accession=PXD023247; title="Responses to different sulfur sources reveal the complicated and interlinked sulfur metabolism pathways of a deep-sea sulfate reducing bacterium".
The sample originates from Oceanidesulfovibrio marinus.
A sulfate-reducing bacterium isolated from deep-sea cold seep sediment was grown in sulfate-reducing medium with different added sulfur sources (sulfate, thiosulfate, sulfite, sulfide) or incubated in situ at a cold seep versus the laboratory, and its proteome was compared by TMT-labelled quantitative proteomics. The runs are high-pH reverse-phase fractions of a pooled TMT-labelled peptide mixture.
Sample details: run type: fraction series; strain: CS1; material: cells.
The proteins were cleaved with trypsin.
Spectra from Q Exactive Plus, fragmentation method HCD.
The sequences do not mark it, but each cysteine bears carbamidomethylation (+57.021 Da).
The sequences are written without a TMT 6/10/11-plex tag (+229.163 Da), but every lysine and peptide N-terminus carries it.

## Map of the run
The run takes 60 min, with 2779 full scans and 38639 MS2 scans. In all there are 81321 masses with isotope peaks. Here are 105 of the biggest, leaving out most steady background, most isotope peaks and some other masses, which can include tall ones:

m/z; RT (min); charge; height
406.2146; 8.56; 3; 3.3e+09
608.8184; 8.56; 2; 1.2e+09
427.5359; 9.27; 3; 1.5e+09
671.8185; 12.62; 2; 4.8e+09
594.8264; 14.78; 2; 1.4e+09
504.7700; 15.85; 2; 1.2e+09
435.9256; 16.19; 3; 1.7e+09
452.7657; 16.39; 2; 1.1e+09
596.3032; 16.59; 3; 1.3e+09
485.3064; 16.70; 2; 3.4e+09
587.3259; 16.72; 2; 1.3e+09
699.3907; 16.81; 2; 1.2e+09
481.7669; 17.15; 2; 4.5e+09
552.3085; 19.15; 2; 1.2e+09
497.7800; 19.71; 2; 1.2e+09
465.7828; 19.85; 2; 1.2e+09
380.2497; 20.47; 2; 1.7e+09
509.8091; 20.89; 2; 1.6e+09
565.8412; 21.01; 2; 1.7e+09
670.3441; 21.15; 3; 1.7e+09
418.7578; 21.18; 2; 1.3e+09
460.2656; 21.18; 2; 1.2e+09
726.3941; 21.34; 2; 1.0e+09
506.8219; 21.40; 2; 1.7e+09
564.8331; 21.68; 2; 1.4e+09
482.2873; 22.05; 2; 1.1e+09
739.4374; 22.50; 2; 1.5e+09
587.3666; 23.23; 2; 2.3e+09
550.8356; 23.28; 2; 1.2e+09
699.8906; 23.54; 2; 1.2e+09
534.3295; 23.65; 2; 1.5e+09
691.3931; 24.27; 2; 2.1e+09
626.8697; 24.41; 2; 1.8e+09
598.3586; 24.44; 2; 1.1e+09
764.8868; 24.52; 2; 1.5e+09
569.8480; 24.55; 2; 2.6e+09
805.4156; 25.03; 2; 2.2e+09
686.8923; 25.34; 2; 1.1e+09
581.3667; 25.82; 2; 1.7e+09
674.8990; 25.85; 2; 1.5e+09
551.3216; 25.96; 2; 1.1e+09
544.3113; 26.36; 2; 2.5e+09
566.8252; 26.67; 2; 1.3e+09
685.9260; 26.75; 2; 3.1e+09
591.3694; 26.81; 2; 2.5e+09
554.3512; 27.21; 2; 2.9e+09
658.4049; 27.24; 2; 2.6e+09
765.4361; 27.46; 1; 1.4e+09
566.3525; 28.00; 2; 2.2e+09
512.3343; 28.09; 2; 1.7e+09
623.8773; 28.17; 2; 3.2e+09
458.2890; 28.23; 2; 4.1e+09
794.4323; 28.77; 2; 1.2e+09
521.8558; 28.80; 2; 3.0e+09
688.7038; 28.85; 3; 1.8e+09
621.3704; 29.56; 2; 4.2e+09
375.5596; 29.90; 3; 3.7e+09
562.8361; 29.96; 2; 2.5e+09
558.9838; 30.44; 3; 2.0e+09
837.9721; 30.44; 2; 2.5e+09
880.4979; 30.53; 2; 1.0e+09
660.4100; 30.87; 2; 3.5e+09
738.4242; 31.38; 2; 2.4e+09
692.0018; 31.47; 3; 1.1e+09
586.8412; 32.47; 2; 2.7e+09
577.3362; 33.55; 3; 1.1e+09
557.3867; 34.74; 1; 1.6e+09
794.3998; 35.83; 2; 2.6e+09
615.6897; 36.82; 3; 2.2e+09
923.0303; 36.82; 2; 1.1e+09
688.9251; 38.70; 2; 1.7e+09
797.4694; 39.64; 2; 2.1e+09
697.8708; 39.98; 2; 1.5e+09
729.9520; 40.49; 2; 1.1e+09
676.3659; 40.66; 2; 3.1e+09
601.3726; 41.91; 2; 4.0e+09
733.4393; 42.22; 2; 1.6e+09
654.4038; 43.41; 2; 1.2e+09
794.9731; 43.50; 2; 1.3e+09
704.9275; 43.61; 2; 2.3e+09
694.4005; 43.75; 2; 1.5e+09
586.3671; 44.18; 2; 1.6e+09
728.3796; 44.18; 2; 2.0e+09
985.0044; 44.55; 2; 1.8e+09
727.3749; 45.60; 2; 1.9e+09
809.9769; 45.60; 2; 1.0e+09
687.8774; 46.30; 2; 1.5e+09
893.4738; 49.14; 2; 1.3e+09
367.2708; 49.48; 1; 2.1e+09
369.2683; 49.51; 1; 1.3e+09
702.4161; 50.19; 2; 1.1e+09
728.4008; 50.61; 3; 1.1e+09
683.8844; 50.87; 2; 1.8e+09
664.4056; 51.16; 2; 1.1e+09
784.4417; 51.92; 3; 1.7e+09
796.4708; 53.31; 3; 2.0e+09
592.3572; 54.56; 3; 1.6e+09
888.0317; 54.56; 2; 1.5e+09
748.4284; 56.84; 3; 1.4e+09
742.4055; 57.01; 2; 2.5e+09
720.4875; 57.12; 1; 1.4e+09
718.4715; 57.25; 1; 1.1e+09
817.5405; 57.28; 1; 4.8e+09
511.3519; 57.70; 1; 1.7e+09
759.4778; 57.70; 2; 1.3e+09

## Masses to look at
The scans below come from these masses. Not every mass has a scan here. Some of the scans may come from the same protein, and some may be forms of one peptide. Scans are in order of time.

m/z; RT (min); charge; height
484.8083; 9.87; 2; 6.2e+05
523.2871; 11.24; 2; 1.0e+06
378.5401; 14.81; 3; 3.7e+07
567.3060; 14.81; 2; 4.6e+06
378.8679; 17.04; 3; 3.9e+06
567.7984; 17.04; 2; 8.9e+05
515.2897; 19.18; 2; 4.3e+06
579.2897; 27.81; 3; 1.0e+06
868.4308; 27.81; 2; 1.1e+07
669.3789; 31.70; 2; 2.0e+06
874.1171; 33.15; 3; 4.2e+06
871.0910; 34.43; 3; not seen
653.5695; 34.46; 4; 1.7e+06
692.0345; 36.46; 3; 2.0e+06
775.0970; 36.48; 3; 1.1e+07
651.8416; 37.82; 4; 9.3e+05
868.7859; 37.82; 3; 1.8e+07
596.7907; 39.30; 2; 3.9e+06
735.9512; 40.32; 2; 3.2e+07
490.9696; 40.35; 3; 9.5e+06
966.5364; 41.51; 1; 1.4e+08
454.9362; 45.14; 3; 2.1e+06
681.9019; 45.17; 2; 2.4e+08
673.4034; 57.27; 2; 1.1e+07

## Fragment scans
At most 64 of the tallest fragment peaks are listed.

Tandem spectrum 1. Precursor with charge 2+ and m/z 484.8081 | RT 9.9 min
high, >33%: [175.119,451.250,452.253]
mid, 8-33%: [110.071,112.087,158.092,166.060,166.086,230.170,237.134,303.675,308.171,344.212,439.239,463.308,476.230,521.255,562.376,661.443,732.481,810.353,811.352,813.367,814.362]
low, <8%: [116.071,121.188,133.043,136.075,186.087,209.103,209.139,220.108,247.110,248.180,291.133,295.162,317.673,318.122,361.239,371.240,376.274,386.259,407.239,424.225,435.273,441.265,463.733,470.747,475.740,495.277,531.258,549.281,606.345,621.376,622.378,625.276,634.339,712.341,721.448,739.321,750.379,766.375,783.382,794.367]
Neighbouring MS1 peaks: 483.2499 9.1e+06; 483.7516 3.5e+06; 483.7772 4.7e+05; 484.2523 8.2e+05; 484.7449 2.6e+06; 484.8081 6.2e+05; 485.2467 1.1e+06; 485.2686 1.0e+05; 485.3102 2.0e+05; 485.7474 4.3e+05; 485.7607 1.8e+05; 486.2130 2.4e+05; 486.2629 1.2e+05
Fragment matches: no ion series assigned
Proposed peptide: not identified

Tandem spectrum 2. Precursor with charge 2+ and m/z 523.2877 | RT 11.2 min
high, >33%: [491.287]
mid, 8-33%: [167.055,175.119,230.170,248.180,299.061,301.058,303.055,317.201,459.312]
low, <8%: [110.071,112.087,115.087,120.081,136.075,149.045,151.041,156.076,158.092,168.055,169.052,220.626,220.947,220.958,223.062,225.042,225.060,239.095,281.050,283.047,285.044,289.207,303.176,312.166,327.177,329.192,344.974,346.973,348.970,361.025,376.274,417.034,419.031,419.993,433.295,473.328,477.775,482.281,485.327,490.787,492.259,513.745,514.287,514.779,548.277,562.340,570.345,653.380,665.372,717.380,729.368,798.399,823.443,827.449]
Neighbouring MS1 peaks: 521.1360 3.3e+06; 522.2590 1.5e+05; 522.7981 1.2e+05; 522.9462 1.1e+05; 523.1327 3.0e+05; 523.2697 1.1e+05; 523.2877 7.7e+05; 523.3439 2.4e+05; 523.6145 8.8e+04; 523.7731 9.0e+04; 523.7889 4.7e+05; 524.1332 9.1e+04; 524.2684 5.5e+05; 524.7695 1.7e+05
Fragment matches: 175.12 y1, 329.19 y3, 729.37 y7, 317.20 b1, 570.35 b4, 717.38 b5, 158.09 y1-17, 312.17 y3-17, 665.37 y7-64, 653.38 b5-64, 289.21 a1, 485.33 a3, 491.29 p-64^2, 112.09 imm R-17, 230.17 cleaved tag
Proposed peptide: SPVGM(ox)PGR
Confidence: 90%

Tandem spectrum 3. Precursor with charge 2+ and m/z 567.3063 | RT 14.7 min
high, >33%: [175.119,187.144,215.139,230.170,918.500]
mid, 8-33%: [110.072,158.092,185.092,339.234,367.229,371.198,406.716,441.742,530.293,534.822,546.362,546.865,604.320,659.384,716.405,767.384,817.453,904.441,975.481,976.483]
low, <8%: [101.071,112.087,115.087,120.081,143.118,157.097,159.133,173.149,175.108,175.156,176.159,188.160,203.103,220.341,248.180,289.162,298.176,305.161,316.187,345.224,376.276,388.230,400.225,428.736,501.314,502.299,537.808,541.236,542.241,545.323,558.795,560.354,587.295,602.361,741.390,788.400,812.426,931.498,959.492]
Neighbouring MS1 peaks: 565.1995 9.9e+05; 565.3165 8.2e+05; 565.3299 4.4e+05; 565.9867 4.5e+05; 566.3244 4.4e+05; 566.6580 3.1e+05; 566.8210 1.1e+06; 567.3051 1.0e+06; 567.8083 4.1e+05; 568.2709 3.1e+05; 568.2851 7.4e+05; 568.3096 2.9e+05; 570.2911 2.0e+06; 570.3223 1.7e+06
Fragment matches: 175.12 y1, 604.32 y5, 767.38 y6, 367.23 b1, 530.29 b2, 741.39 b4, 371.20 b4^2, 812.43 b5, 406.72 b5^2, 959.49 b6, 158.09 y1-17, 305.16 y2-17, 587.30 y5-17, 339.23 a1, 502.30 a2, 931.50 a6, 558.80 p-17^2, 110.07 imm H, 112.09 imm R-17, 120.08 imm F, 230.17 cleaved tag
Proposed peptide: HYPNAFR
Confidence: 95%

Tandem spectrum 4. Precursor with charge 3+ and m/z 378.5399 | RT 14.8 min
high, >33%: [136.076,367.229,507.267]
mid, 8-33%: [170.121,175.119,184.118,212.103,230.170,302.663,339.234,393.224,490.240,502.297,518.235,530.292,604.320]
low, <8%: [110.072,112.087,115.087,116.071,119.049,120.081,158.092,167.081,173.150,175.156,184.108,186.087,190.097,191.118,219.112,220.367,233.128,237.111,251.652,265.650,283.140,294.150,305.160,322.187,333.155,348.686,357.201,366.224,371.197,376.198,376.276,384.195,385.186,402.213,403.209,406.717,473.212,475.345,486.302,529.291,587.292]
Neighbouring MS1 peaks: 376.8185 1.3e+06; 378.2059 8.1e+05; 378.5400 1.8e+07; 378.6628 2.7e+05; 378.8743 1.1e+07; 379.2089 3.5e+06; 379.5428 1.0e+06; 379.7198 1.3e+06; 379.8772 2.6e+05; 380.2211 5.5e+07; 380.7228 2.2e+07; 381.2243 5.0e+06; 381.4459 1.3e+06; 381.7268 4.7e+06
The same neutral mass as scan 3, at another charge and at about the same time. The peaks in common include scan 3's b1, b2, b4^2, b5^2, y1 and y5.
Fragment matches: 175.12 y1, 322.19 y2, 393.22 y3, 507.27 y4, 604.32 y5, 302.66 y5^2, 384.20 y6^2, 367.23 b1, 184.12 b1^2, 530.29 b2, 265.65 b2^2, 371.20 b4^2, 406.72 b5^2, 158.09 y1-17, 305.16 y2-17, 376.20 y3-17, 490.24 y4-17, 587.29 y5-17, 294.15 y5-17^2, 339.23 a1, 502.30 a2, 184.11 int. PN-28, 186.09 int. NA, 191.12 int. AF-28, 212.10 int. PN, 219.11 int. AF, 283.14 int. PNA, 333.16 int. NAF, 110.07 imm H, 112.09 imm R-17, 120.08 imm F, 136.08 imm Y, 230.17 cleaved tag
Proposed peptide: HYPNAFR
Confidence: 99%

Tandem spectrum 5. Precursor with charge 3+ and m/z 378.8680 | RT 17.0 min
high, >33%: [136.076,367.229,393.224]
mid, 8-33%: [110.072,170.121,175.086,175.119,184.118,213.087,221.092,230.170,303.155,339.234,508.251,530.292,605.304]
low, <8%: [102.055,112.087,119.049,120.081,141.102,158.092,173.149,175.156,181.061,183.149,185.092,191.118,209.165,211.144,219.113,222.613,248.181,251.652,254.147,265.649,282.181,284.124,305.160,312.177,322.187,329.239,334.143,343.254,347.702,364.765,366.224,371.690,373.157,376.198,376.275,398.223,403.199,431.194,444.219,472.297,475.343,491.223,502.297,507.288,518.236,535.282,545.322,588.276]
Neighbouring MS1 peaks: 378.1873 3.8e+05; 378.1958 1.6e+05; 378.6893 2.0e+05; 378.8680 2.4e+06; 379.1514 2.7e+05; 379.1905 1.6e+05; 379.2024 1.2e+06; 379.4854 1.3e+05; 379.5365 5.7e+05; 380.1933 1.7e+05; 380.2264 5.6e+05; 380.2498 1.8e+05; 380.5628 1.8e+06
Compared with scan 3, this peptide measures about 0.98 Da heavier. The peaks in common include scan 3's b1, b2 and y1. Moved by the same mass, divided by the ion's charge: that scan's b4^2 to 371.69, y5 to 605.30.
Fragment matches: 175.12 y1, 322.19 y2, 393.22 y3, 508.25 y4, 605.30 y5, 303.16 y5^2, 367.23 b1, 184.12 b1^2, 530.29 b2, 265.65 b2^2, 371.69 b4^2, 158.09 y1-17, 305.16 y2-17, 376.20 y3-17, 491.22 y4-17, 588.28 y5-17, 339.23 a1, 502.30 a2, 185.09 int. PN(deam)-28, 191.12 int. AF-28, 213.09 int. PN(deam), 219.11 int. AF, 284.12 int. PN(deam)A, 431.19 int. PN(deam)AF, 110.07 imm H, 112.09 imm R-17, 120.08 imm F, 136.08 imm Y, 230.17 cleaved tag
Proposed peptide: HYPN(deam)AFR
Confidence: 99%

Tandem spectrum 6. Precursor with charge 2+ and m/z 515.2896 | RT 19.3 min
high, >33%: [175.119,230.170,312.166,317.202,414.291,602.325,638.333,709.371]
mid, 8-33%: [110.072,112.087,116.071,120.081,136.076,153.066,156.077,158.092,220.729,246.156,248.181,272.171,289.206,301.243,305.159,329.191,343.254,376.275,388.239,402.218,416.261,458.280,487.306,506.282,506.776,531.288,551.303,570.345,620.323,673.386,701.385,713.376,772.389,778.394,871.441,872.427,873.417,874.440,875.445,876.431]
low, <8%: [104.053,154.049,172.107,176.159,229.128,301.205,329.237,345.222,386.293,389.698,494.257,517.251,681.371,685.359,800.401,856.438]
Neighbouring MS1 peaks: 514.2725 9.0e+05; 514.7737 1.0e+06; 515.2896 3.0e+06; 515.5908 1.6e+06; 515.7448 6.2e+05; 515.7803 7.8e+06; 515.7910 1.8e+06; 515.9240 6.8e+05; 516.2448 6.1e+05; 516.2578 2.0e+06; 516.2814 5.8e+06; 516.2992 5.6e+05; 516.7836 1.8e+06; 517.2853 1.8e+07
Compared with scan 2, the neutral mass is about 16.00 Da lighter. Recurring here: scan 2's b1, b4, y1 and y3. Shifted by that mass: scan 2's b5 to 701.39, y7 to 713.38.
Fragment matches: 175.12 y1, 329.19 y3, 517.25 y5, 713.38 y7, 317.20 b1, 570.35 b4, 701.39 b5, 158.09 y1-17, 312.17 y3-17, 289.21 a1, 673.39 a5, 506.28 p-18^2, 506.78 p-17^2, 104.05 imm M, 112.09 imm R-17, 230.17 cleaved tag
Proposed peptide: SPVGMPGR
Confidence: 95%
Likely interfering peptide: ASYSASM(ox)ADAVAR (3+, m/z 515.59): 246.16 y2, 345.22 y3, 388.24 b2, 416.26 y4, 531.29 y5, 551.30 b3, 602.33 y6, 638.33 b4, 709.37 b5

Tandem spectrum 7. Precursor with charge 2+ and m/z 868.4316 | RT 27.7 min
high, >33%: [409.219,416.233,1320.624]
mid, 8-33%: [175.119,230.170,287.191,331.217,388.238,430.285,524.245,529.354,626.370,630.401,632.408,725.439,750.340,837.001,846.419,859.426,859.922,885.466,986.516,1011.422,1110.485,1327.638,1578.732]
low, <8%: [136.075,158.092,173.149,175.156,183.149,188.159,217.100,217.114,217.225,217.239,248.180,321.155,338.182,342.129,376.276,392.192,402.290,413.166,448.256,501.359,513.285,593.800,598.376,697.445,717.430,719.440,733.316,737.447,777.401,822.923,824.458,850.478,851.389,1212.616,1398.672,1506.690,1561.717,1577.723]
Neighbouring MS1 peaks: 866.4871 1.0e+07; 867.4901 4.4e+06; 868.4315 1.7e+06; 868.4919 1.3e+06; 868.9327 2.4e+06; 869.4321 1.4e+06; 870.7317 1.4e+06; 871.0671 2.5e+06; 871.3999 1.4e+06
Fragment matches: 175.12 y1, 338.18 y2, 409.22 y3, 524.25 y4, 750.34 y6, 851.39 y7, 1011.42 y8, 1110.49 y9, 1320.62 y11, 287.19 b1, 416.23 b2, 513.29 b3, 626.37 b4, 725.44 b5, 885.47 b6, 986.52 b7, 1212.62 b9, 1327.64 b10, 1398.67 b11, 158.09 y1-17, 321.16 y2-17, 392.19 y3-17, 733.32 y6-17, 388.24 a2, 598.38 a4, 697.45 a5, 859.43 p-18^2, 859.92 p-17^2, 342.13 int. PED, 413.17 int. PEDA, 136.08 imm Y, 230.17 cleaved tag
Proposed peptide: GEPIVCTPEDAYR
Confidence: 99%

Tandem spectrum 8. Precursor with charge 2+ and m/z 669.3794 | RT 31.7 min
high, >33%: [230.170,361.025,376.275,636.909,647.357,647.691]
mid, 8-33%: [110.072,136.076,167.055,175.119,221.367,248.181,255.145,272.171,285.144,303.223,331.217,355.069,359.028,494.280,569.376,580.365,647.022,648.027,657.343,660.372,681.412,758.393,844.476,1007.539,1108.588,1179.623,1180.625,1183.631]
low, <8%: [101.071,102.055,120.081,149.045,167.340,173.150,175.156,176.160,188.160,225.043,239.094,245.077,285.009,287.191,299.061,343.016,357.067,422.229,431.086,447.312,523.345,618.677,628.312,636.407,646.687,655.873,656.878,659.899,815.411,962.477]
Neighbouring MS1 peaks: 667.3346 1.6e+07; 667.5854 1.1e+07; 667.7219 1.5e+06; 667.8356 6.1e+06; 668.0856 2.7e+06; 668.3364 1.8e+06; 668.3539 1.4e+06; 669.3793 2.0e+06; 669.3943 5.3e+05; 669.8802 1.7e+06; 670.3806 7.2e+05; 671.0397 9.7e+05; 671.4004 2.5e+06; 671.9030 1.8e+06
Fragment matches: 376.28 y1, 523.35 y2, 580.37 y3, 681.41 y4, 844.48 y5, 1007.54 y6, 331.22 b1, 494.28 b2, 657.34 b3, 758.39 b4, 815.41 b5, 962.48 b6, 303.22 a1, 660.37 p-18^2, 120.08 imm F, 136.08 imm Y, 230.17 cleaved tag
Proposed peptide: TYYTGFK
Confidence: 99%

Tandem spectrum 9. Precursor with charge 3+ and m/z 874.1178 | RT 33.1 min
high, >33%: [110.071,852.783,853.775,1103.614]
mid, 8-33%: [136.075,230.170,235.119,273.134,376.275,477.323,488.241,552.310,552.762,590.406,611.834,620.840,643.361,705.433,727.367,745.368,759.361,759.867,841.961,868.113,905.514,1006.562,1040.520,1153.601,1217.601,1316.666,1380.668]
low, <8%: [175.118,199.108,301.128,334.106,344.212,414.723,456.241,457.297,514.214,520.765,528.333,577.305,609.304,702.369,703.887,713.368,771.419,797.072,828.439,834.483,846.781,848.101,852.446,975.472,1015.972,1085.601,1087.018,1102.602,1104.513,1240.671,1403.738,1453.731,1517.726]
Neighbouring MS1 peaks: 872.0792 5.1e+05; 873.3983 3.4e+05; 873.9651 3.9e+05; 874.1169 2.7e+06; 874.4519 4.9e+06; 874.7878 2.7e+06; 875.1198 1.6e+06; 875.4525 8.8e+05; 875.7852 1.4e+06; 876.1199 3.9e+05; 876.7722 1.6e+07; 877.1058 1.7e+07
Fragment matches: 376.28 y1, 477.32 y2, 590.41 y3, 705.43 y4, 834.48 y5, 905.51 y6, 1006.56 y7, 1103.61 y8, 552.31 y8^2, 1240.67 y9, 620.84 y9^2, 1403.74 y10, 702.37 y10^2, 344.21 b1, 457.30 b2, 528.33 b3, 643.36 b4, 771.42 b5, 828.44 b6, 975.47 b7, 1104.51 b8, 1217.60 b9, 1380.67 b10, 1517.73 b11, 759.36 b11^2, 1015.97 b16^2, 1085.60 y8-18, 611.83 y9-18^2, 1040.52 b8-64, 1153.60 b9-64, 1316.67 b10-64, 1453.73 b11-64, 852.78 p-64^3, 868.11 p-18^3, 199.11 int. PT, 235.12 int. HP, 273.13 int. YH-28, 301.13 int. YH, 334.11 int. GM(ox)E, 514.21 int. PTAED, 110.07 imm H, 136.08 imm Y, 230.17 cleaved tag, 759.87 b11^2+i
Proposed peptide: NLADQGM(ox)EIYHPTAEDLTK
Confidence: 99%

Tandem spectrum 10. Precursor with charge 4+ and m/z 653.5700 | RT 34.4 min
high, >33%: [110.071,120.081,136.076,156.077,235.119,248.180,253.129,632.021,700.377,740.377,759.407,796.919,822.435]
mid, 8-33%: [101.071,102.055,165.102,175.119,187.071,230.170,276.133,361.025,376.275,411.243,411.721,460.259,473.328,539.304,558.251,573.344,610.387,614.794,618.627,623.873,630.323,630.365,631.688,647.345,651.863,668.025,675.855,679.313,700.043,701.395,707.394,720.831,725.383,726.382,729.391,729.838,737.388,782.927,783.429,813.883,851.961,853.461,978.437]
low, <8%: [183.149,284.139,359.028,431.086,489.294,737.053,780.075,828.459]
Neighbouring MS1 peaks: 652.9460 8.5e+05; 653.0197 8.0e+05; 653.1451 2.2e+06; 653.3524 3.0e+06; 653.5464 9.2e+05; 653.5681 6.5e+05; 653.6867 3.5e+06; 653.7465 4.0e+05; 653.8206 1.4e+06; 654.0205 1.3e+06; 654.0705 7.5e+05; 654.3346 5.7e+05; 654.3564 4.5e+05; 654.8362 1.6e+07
Fragment matches: 175.12 y1, 411.24 y3, 539.30 y4, 725.38 y5, 822.44 y6, 411.72 y6^2, 978.44 b7, 558.25 b8^2, 614.79 b9^2, 679.31 b10^2, 729.84 b11^2, 813.88 b13^2, 740.38 y12-17^2, 720.83 b11-18^2, 101.07 imm Q, 102.06 imm E, 110.07 imm H, 120.08 imm F, 136.08 imm Y, 230.17 cleaved tag
Proposed peptide: FDDEGNAHIETPAYPWQHVR
Confidence: 99%

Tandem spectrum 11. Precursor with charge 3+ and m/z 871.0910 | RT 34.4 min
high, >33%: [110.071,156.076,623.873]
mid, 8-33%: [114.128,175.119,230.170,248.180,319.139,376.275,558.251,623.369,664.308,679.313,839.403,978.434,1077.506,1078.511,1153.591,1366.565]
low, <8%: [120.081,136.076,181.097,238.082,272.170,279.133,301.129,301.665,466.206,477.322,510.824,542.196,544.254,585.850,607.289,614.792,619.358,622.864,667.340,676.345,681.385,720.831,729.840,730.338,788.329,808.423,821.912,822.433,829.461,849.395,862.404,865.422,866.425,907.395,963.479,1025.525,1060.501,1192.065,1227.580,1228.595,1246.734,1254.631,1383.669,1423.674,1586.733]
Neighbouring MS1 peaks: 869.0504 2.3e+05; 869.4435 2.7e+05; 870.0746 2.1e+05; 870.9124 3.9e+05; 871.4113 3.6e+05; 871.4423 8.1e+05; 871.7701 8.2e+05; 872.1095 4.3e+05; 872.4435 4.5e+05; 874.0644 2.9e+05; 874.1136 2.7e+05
Same neutral mass as scan 10, in a different charge state and at about the same time. The peaks in common include that scan's b7, b8^2, b9^2, b10^2, b11^2, y1 and y6.
Fragment matches: 175.12 y1, 822.43 y6, 1153.59 y9, 1254.63 y10, 1383.67 y11, 1060.50 y18^2, 607.29 b3, 907.40 b6, 978.43 b7, 558.25 b8^2, 1228.60 b9, 614.79 b9^2, 679.31 b10^2, 729.84 b11^2, 720.83 b11-18^2, 865.42 p-17^3, 110.07 imm H, 120.08 imm F, 136.08 imm Y, 230.17 cleaved tag, 730.34 b11^2+i
Proposed peptide: FDDEGNAHIETPAYPWQHVR
Confidence: 99%

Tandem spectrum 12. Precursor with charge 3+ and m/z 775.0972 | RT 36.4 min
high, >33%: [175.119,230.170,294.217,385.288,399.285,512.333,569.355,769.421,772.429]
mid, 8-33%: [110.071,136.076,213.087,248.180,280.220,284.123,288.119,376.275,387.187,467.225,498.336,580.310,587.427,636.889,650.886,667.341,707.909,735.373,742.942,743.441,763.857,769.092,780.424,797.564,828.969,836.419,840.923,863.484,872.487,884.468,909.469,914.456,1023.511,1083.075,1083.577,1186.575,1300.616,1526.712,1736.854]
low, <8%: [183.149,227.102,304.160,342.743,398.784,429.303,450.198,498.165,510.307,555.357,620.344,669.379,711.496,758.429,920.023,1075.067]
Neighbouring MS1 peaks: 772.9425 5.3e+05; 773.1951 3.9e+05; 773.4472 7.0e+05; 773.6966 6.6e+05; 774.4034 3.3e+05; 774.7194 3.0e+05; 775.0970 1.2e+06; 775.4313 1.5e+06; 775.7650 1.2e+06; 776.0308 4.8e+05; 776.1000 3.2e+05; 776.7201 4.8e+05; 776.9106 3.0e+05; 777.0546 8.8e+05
Fragment matches: 175.12 y1, 304.16 y2, 467.23 y3, 580.31 y4, 667.34 y5, 780.42 y6, 909.47 y7, 1023.51 y8, 1186.58 y9, 1300.62 y10, 1526.71 y12, 763.86 y12^2, 1736.85 y14, 587.43 b1, 294.22 b1^2, 342.74 b2^2, 797.56 b3, 399.29 b3^2, 512.33 b5^2, 569.36 b6^2, 650.89 b7^2, 707.91 b8^2, 772.43 b9^2, 828.97 b10^2, 872.49 b11^2, 450.20 y3-17, 863.48 b11-18^2, 920.02 b12-18^2, 769.09 p-18^3, 769.42 p-17^3, 227.10 int. PE, 136.08 imm Y, 230.17 cleaved tag
Proposed peptide: KPLPENYNELSLYER
Confidence: 99%

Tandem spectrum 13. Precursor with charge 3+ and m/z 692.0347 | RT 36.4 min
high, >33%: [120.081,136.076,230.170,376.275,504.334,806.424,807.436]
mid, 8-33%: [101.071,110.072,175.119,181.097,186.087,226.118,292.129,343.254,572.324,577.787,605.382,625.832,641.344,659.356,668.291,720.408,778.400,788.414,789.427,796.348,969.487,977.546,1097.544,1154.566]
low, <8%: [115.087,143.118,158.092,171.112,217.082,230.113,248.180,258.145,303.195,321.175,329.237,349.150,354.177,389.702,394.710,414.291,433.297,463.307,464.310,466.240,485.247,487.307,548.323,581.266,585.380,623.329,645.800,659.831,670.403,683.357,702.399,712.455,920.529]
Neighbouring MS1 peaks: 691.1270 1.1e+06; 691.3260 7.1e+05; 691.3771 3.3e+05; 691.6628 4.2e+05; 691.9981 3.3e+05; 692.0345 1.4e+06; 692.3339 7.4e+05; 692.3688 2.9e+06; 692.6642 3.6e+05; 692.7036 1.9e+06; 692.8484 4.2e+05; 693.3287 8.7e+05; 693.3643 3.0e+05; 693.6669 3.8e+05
Fragment matches: 376.28 y1, 504.33 y2, 605.38 y3, 303.20 y3^2, 720.41 y4, 807.44 y5, 920.53 y6, 977.55 y7, 329.24 b1, 572.32 b3, 659.36 b4, 806.42 b5, 969.49 b6, 1097.54 b7, 1154.57 b8, 487.31 y2-17, 702.40 y4-18, 789.43 y5-18, 625.83 y9-18^2, 641.34 b4-18, 788.41 b5-18, 143.12 int. GL-28, 158.09 int. QG-28, 171.11 int. GL, 186.09 int. QG, 217.08 int. ES, 230.11 int. TQ, 258.15 int. GLS, 292.13 int. YQ, 349.15 int. YQG, 101.07 imm Q, 120.08 imm F, 136.08 imm Y, 230.17 cleaved tag
Proposed peptide: VNESFYQGLSDTQK
Confidence: 99%

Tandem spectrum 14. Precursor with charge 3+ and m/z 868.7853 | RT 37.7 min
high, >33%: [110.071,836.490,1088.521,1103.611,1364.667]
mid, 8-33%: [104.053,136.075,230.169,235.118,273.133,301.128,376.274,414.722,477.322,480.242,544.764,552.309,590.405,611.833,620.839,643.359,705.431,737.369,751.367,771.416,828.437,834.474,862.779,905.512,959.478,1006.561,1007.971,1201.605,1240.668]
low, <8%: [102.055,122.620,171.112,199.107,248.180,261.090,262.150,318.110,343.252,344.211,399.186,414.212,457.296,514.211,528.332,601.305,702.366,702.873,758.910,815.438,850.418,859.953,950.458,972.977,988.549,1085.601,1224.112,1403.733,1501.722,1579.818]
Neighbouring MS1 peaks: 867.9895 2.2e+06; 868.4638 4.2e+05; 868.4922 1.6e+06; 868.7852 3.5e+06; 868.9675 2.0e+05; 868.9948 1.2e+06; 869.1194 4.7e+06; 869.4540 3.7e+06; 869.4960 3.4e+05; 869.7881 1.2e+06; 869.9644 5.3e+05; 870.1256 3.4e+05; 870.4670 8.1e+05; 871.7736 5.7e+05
Compared with scan 9, the neutral mass is about 16.00 Da lighter. The peaks in common include scan 9's y6, y7, y8, y8^2, y9, y9^2, y10 and y10^2. Moved by the same mass: that scan's b7 to 959.48, b8 to 1088.52, b9 to 1201.61, b10 to 1364.67, b11 to 1501.72.
Fragment matches: 376.27 y1, 477.32 y2, 590.41 y3, 705.43 y4, 834.47 y5, 905.51 y6, 1006.56 y7, 1103.61 y8, 552.31 y8^2, 1240.67 y9, 620.84 y9^2, 1403.73 y10, 702.37 y10^2, 758.91 y11^2, 344.21 b1, 457.30 b2, 528.33 b3, 643.36 b4, 771.42 b5, 828.44 b6, 959.48 b7, 1088.52 b8, 1201.61 b9, 1364.67 b10, 1501.72 b11, 751.37 b11^2, 850.42 b13^2, 950.46 b15^2, 1007.97 b16^2, 988.55 y7-18, 1085.60 y8-18, 611.83 y9-18^2, 972.98 y15-17^2, 862.78 p-18^3, 171.11 int. PT-28, 199.11 int. PT, 235.12 int. HP, 261.09 int. ME, 273.13 int. YH-28, 301.13 int. YH, 318.11 int. GME, 399.19 int. PTAE, 414.21 int. IYH, 514.21 int. PTAED, 102.06 imm E, 104.05 imm M, 110.07 imm H, 136.08 imm Y, 230.17 cleaved tag, 702.87 y10^2+i
Proposed peptide: NLADQGMEIYHPTAEDLTK
Confidence: 99%

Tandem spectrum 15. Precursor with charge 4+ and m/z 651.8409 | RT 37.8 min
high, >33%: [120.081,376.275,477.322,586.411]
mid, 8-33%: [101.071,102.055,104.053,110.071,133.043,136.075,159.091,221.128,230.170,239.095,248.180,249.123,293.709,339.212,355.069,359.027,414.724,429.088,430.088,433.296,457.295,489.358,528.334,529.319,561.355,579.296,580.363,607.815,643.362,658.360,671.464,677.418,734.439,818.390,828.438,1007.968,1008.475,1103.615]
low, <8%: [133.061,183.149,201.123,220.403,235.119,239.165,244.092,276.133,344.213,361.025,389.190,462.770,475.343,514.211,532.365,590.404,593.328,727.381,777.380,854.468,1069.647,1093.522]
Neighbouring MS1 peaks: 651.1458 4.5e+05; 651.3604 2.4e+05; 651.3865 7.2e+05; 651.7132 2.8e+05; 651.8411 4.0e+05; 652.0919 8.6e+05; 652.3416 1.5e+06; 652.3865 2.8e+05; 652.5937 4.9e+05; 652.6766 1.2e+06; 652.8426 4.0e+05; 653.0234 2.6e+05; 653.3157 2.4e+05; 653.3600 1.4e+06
The same neutral mass as scan 14, in a different charge state and at about the same time. Shared peaks include that scan's b3, b4, b6, b16^2, y1, y2, y3 and y8.
Fragment matches: 376.28 y1, 477.32 y2, 239.17 y2^2, 590.40 y3, 1103.62 y8, 344.21 b1, 457.30 b2, 528.33 b3, 643.36 b4, 828.44 b6, 1007.97 b16^2, 514.21 int. PTAED, 101.07 imm Q, 102.06 imm E, 104.05 imm M, 110.07 imm H, 136.08 imm Y, 230.17 cleaved tag, 1008.48 b16^2+i
Proposed peptide: NLADQGMEIYHPTAEDLTK
Confidence: 99%

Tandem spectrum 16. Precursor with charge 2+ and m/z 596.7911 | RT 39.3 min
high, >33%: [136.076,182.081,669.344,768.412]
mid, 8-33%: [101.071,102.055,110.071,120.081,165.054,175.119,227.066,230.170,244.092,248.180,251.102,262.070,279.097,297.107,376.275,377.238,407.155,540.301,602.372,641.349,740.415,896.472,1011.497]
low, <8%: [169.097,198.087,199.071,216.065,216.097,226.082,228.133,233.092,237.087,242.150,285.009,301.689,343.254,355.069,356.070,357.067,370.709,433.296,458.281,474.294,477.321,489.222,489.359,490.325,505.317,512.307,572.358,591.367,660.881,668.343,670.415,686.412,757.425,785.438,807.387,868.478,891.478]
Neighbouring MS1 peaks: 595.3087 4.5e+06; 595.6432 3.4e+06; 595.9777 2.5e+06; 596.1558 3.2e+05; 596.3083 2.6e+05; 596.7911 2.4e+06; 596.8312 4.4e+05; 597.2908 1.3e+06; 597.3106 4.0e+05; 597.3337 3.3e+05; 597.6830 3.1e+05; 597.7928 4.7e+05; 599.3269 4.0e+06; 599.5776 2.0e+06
Fragment matches: 182.08 y1, 297.11 y2, 377.24 b1, 540.30 b2, 669.34 b3, 768.41 b4, 896.47 b5, 1011.50 b6, 279.10 y2-18, 407.16 y3-18, 512.31 a2, 641.35 a3, 740.42 a4, 868.48 a5, 216.10 int. QD-28, 228.13 int. VQ, 244.09 int. QD, 101.07 imm Q, 102.06 imm E, 120.08 imm F, 136.08 imm Y, 230.17 cleaved tag
Proposed peptide: FYEVQDY
Confidence: 99%

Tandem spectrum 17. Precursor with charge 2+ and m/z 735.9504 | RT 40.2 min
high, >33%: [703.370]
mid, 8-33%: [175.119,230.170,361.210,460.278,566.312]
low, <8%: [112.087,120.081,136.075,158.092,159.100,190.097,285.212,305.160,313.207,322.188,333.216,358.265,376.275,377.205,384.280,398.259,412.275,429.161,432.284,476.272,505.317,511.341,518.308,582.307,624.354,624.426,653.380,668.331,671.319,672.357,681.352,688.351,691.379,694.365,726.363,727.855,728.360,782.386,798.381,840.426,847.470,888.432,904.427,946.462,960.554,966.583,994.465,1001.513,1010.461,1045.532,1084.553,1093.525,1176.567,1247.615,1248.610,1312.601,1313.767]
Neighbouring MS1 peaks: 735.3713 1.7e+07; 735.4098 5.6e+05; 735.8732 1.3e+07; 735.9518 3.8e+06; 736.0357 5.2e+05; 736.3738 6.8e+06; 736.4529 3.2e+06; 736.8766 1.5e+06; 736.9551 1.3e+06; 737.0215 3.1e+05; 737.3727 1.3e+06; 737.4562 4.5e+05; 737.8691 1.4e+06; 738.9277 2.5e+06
Fragment matches: 376.28 y1, 505.32 y2, 691.38 y4, 847.47 y6, 960.55 y7, 398.26 b2, 511.34 b3, 624.43 b4, 966.58 b8, 358.27 y1-18, 230.17 cleaved tag
Proposed peptide: PALLGVADEK
Confidence: 80%

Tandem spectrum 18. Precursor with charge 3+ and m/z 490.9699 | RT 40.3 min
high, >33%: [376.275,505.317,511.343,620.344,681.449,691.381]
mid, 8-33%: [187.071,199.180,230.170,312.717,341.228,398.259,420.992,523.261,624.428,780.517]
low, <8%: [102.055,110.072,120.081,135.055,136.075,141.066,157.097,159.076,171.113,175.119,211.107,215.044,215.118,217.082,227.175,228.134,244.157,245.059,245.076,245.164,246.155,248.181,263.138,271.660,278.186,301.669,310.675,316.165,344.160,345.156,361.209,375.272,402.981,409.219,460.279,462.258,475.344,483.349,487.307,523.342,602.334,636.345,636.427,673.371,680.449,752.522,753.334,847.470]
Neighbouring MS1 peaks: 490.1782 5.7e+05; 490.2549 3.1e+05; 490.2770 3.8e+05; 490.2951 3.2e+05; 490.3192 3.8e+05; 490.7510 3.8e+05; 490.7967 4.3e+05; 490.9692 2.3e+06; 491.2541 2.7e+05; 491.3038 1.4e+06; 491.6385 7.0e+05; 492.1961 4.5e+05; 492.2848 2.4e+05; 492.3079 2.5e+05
Fragment matches: 376.28 y1, 505.32 y2, 620.34 y3, 310.68 y3^2, 691.38 y4, 847.47 y6, 398.26 b2, 511.34 b3, 624.43 b4, 681.45 b5, 780.52 b6, 487.31 y2-18, 244.16 y2-18^2, 602.33 y3-18, 301.67 y3-18^2, 673.37 y4-18, 483.35 a3, 752.52 a6, 157.10 int. GV, 159.08 int. AD-28, 171.11 int. LG, 187.07 int. AD, 199.18 int. LL-28, 217.08 int. DE-28, 227.18 int. LL, 228.13 int. GVA, 245.08 int. DE, 102.06 imm E, 230.17 cleaved tag
Proposed peptide: PALLGVADEK
Confidence: 99%

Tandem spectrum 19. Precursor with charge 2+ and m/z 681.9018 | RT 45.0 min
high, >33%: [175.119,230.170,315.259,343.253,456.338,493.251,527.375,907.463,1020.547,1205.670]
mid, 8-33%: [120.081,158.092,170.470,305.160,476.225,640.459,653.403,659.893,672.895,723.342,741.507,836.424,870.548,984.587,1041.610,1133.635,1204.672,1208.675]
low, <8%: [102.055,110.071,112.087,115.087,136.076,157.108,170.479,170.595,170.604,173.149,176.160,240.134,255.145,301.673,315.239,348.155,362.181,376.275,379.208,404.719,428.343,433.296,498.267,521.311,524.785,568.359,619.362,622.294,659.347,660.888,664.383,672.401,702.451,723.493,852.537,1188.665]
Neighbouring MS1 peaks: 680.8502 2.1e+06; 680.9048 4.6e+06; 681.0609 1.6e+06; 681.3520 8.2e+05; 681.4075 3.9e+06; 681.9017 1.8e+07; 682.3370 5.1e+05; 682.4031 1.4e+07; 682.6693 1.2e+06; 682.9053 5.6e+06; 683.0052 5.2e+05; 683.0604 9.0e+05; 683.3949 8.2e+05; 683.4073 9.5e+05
Fragment matches: 175.12 y1, 379.21 y3, 493.25 y4, 622.29 y5, 723.34 y6, 836.42 y7, 907.46 y8, 1020.55 y9, 343.25 b1, 456.34 b2, 527.38 b3, 640.46 b4, 741.51 b5, 870.55 b6, 984.59 b7, 1041.61 b8, 157.11 y1-18, 158.09 y1-17, 305.16 y2-17, 476.23 y4-17, 723.49 b5-18, 852.54 b6-18, 315.26 a1, 428.34 a2, 672.90 p-18^2, 102.06 imm E, 112.09 imm R-17, 120.08 imm F, 230.17 cleaved tag
Proposed peptide: ILAITENGFR
Confidence: 99%

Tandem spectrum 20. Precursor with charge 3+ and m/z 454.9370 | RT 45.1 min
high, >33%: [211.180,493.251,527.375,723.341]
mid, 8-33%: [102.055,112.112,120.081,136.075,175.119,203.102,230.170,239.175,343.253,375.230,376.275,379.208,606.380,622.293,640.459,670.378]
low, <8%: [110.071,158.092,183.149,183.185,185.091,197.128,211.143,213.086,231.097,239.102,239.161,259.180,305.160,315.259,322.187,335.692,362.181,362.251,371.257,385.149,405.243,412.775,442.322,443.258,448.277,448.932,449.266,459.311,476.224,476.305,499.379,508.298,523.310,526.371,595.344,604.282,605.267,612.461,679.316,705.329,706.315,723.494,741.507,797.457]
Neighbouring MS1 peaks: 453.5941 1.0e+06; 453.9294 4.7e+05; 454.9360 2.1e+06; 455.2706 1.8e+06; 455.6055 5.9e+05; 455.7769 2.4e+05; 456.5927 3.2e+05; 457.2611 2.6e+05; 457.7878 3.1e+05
Same neutral mass as scan 19, in a different charge state and at about the same time. Shared peaks include scan 19's b3, b4, b5, y1, y3, y4, y5 and y6.
Fragment matches: 175.12 y1, 322.19 y2, 379.21 y3, 493.25 y4, 622.29 y5, 723.34 y6, 343.25 b1, 527.38 b3, 640.46 b4, 741.51 b5, 158.09 y1-17, 305.16 y2-17, 476.22 y4-17, 604.28 y5-18, 605.27 y5-17, 705.33 y6-18, 706.32 y6-17, 723.49 b5-18, 315.26 a1, 499.38 a3, 612.46 a4, 448.93 p-18^3, 203.10 int. TE-28, 213.09 int. TE-18, 231.10 int. TE, 102.06 imm E, 120.08 imm F, 230.17 cleaved tag, 449.27 p-18^3+i
Proposed peptide: ILAITENGFR
Confidence: 99%

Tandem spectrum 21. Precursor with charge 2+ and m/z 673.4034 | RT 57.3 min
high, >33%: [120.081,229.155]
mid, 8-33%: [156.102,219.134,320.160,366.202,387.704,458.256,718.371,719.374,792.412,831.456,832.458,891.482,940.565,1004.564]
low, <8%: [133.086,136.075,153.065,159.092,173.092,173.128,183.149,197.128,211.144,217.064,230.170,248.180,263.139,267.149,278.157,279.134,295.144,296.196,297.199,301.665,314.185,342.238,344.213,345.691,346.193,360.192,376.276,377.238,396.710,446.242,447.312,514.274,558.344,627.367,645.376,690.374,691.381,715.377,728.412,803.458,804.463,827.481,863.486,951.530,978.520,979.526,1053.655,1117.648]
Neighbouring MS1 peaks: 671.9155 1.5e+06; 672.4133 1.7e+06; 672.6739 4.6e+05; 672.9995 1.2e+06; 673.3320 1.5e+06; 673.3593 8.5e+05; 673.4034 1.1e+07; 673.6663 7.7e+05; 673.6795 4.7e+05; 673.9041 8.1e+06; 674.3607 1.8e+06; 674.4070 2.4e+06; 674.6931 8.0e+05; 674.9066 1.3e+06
Fragment matches: 229.16 y2, 342.24 y3, 558.34 b4, 645.38 b5, 792.41 b6, 891.48 b7, 1004.56 b8, 1117.65 b9, 211.14 y2-18, 627.37 b5-18, 728.41 b6-64, 827.48 b7-64, 940.57 b8-64, 1053.66 b9-64, 863.49 a7, 360.19 int. M(ox)VL, 230.17 cleaved tag
Proposed peptide: GTGLSM(ox)VLLPL
Confidence: 99%

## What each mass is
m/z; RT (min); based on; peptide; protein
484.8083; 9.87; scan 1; not assigned; -
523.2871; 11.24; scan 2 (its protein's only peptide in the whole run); SPVGM(ox)PGR; Nitronate monooxygenase (A0ABX6NMT6) (rests on one peptide)
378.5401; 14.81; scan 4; HYPNAFR; Cysteine hydrolase (A0A6P1Z9Q9)
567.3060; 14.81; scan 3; HYPNAFR; Cysteine hydrolase (A0A6P1Z9Q9)
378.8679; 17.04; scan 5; HYPN(deam)AFR; Cysteine hydrolase (A0A6P1Z9Q9)
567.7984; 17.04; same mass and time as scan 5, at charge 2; HYPN(deam)AFR; Cysteine hydrolase (A0A6P1Z9Q9)
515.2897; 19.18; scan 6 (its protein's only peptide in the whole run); SPVGMPGR; Nitronate monooxygenase (A0ABX6NMT6) (rests on one peptide)
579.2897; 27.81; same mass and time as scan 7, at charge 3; GEPIVCTPEDAYR; Carbamoyltransferase (A0ABX6NLM3)
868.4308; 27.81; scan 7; GEPIVCTPEDAYR; Carbamoyltransferase (A0ABX6NLM3)
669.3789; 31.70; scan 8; TYYTGFK; Carbamoyltransferase (A0ABX6NLM3)
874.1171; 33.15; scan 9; NLADQGM(ox)EIYHPTAEDLTK; C4-dicarboxylate ABC transporter substrate-binding protein (A0A6P1ZLW4)
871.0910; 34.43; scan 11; FDDEGNAHIETPAYPWQHVR; Molybdopterin molybdenumtransferase (A0ABX6NH19)
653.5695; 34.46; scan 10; FDDEGNAHIETPAYPWQHVR; Molybdopterin molybdenumtransferase (A0ABX6NH19)
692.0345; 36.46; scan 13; VNESFYQGLSDTQK; C4-dicarboxylate ABC transporter substrate-binding protein (A0A6P1ZLW4)
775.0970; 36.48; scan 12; KPLPENYNELSLYER; Carbamoyltransferase (A0ABX6NLM3)
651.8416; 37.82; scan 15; NLADQGMEIYHPTAEDLTK; C4-dicarboxylate ABC transporter substrate-binding protein (A0A6P1ZLW4)
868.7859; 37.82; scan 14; NLADQGMEIYHPTAEDLTK; C4-dicarboxylate ABC transporter substrate-binding protein (A0A6P1ZLW4)
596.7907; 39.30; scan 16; FYEVQDY; C4-dicarboxylate ABC transporter substrate-binding protein (A0A6P1ZLW4)
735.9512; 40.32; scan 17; PALLGVADEK (uncertain); Molybdopterin molybdenumtransferase (A0ABX6NH19), if the peptide is right
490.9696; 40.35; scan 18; PALLGVADEK; Molybdopterin molybdenumtransferase (A0ABX6NH19)
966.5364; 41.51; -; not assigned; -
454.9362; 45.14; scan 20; ILAITENGFR; C4-dicarboxylate ABC transporter substrate-binding protein (A0A6P1ZLW4)
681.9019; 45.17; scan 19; ILAITENGFR; C4-dicarboxylate ABC transporter substrate-binding protein (A0A6P1ZLW4)
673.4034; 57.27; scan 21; GTGLSM(ox)VLLPL; Cysteine hydrolase (A0A6P1Z9Q9)

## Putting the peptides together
- Scans 3, 4, 5 and 21: 2 peptides of Cysteine hydrolase (DQK91_21775, A0A6P1Z9Q9). These scans cover residues 90-107 of its 186 residues.
- Scans 7, 8 and 12: 3 peptides of Carbamoyltransferase (E8L03_17045, A0ABX6NLM3). These scans cover residues 191-197, 500-514 and 570-582 of its 620 residues.
- Scans 9, 13, 14, 15, 16, 19 and 20: 4 peptides of C4-dicarboxylate ABC transporter substrate-binding protein (DQK91_02430, A0A6P1ZLW4). These scans cover residues 142-151, 222-228, 243-256 and 284-302 of its 362 residues.
- Scans 10, 11 and 18: 2 peptides of Molybdopterin molybdenumtransferase (E8L03_13745, A0ABX6NH19). These scans cover residues 120-139 and 288-297 of its 659 residues. Scan 17 may belong here too.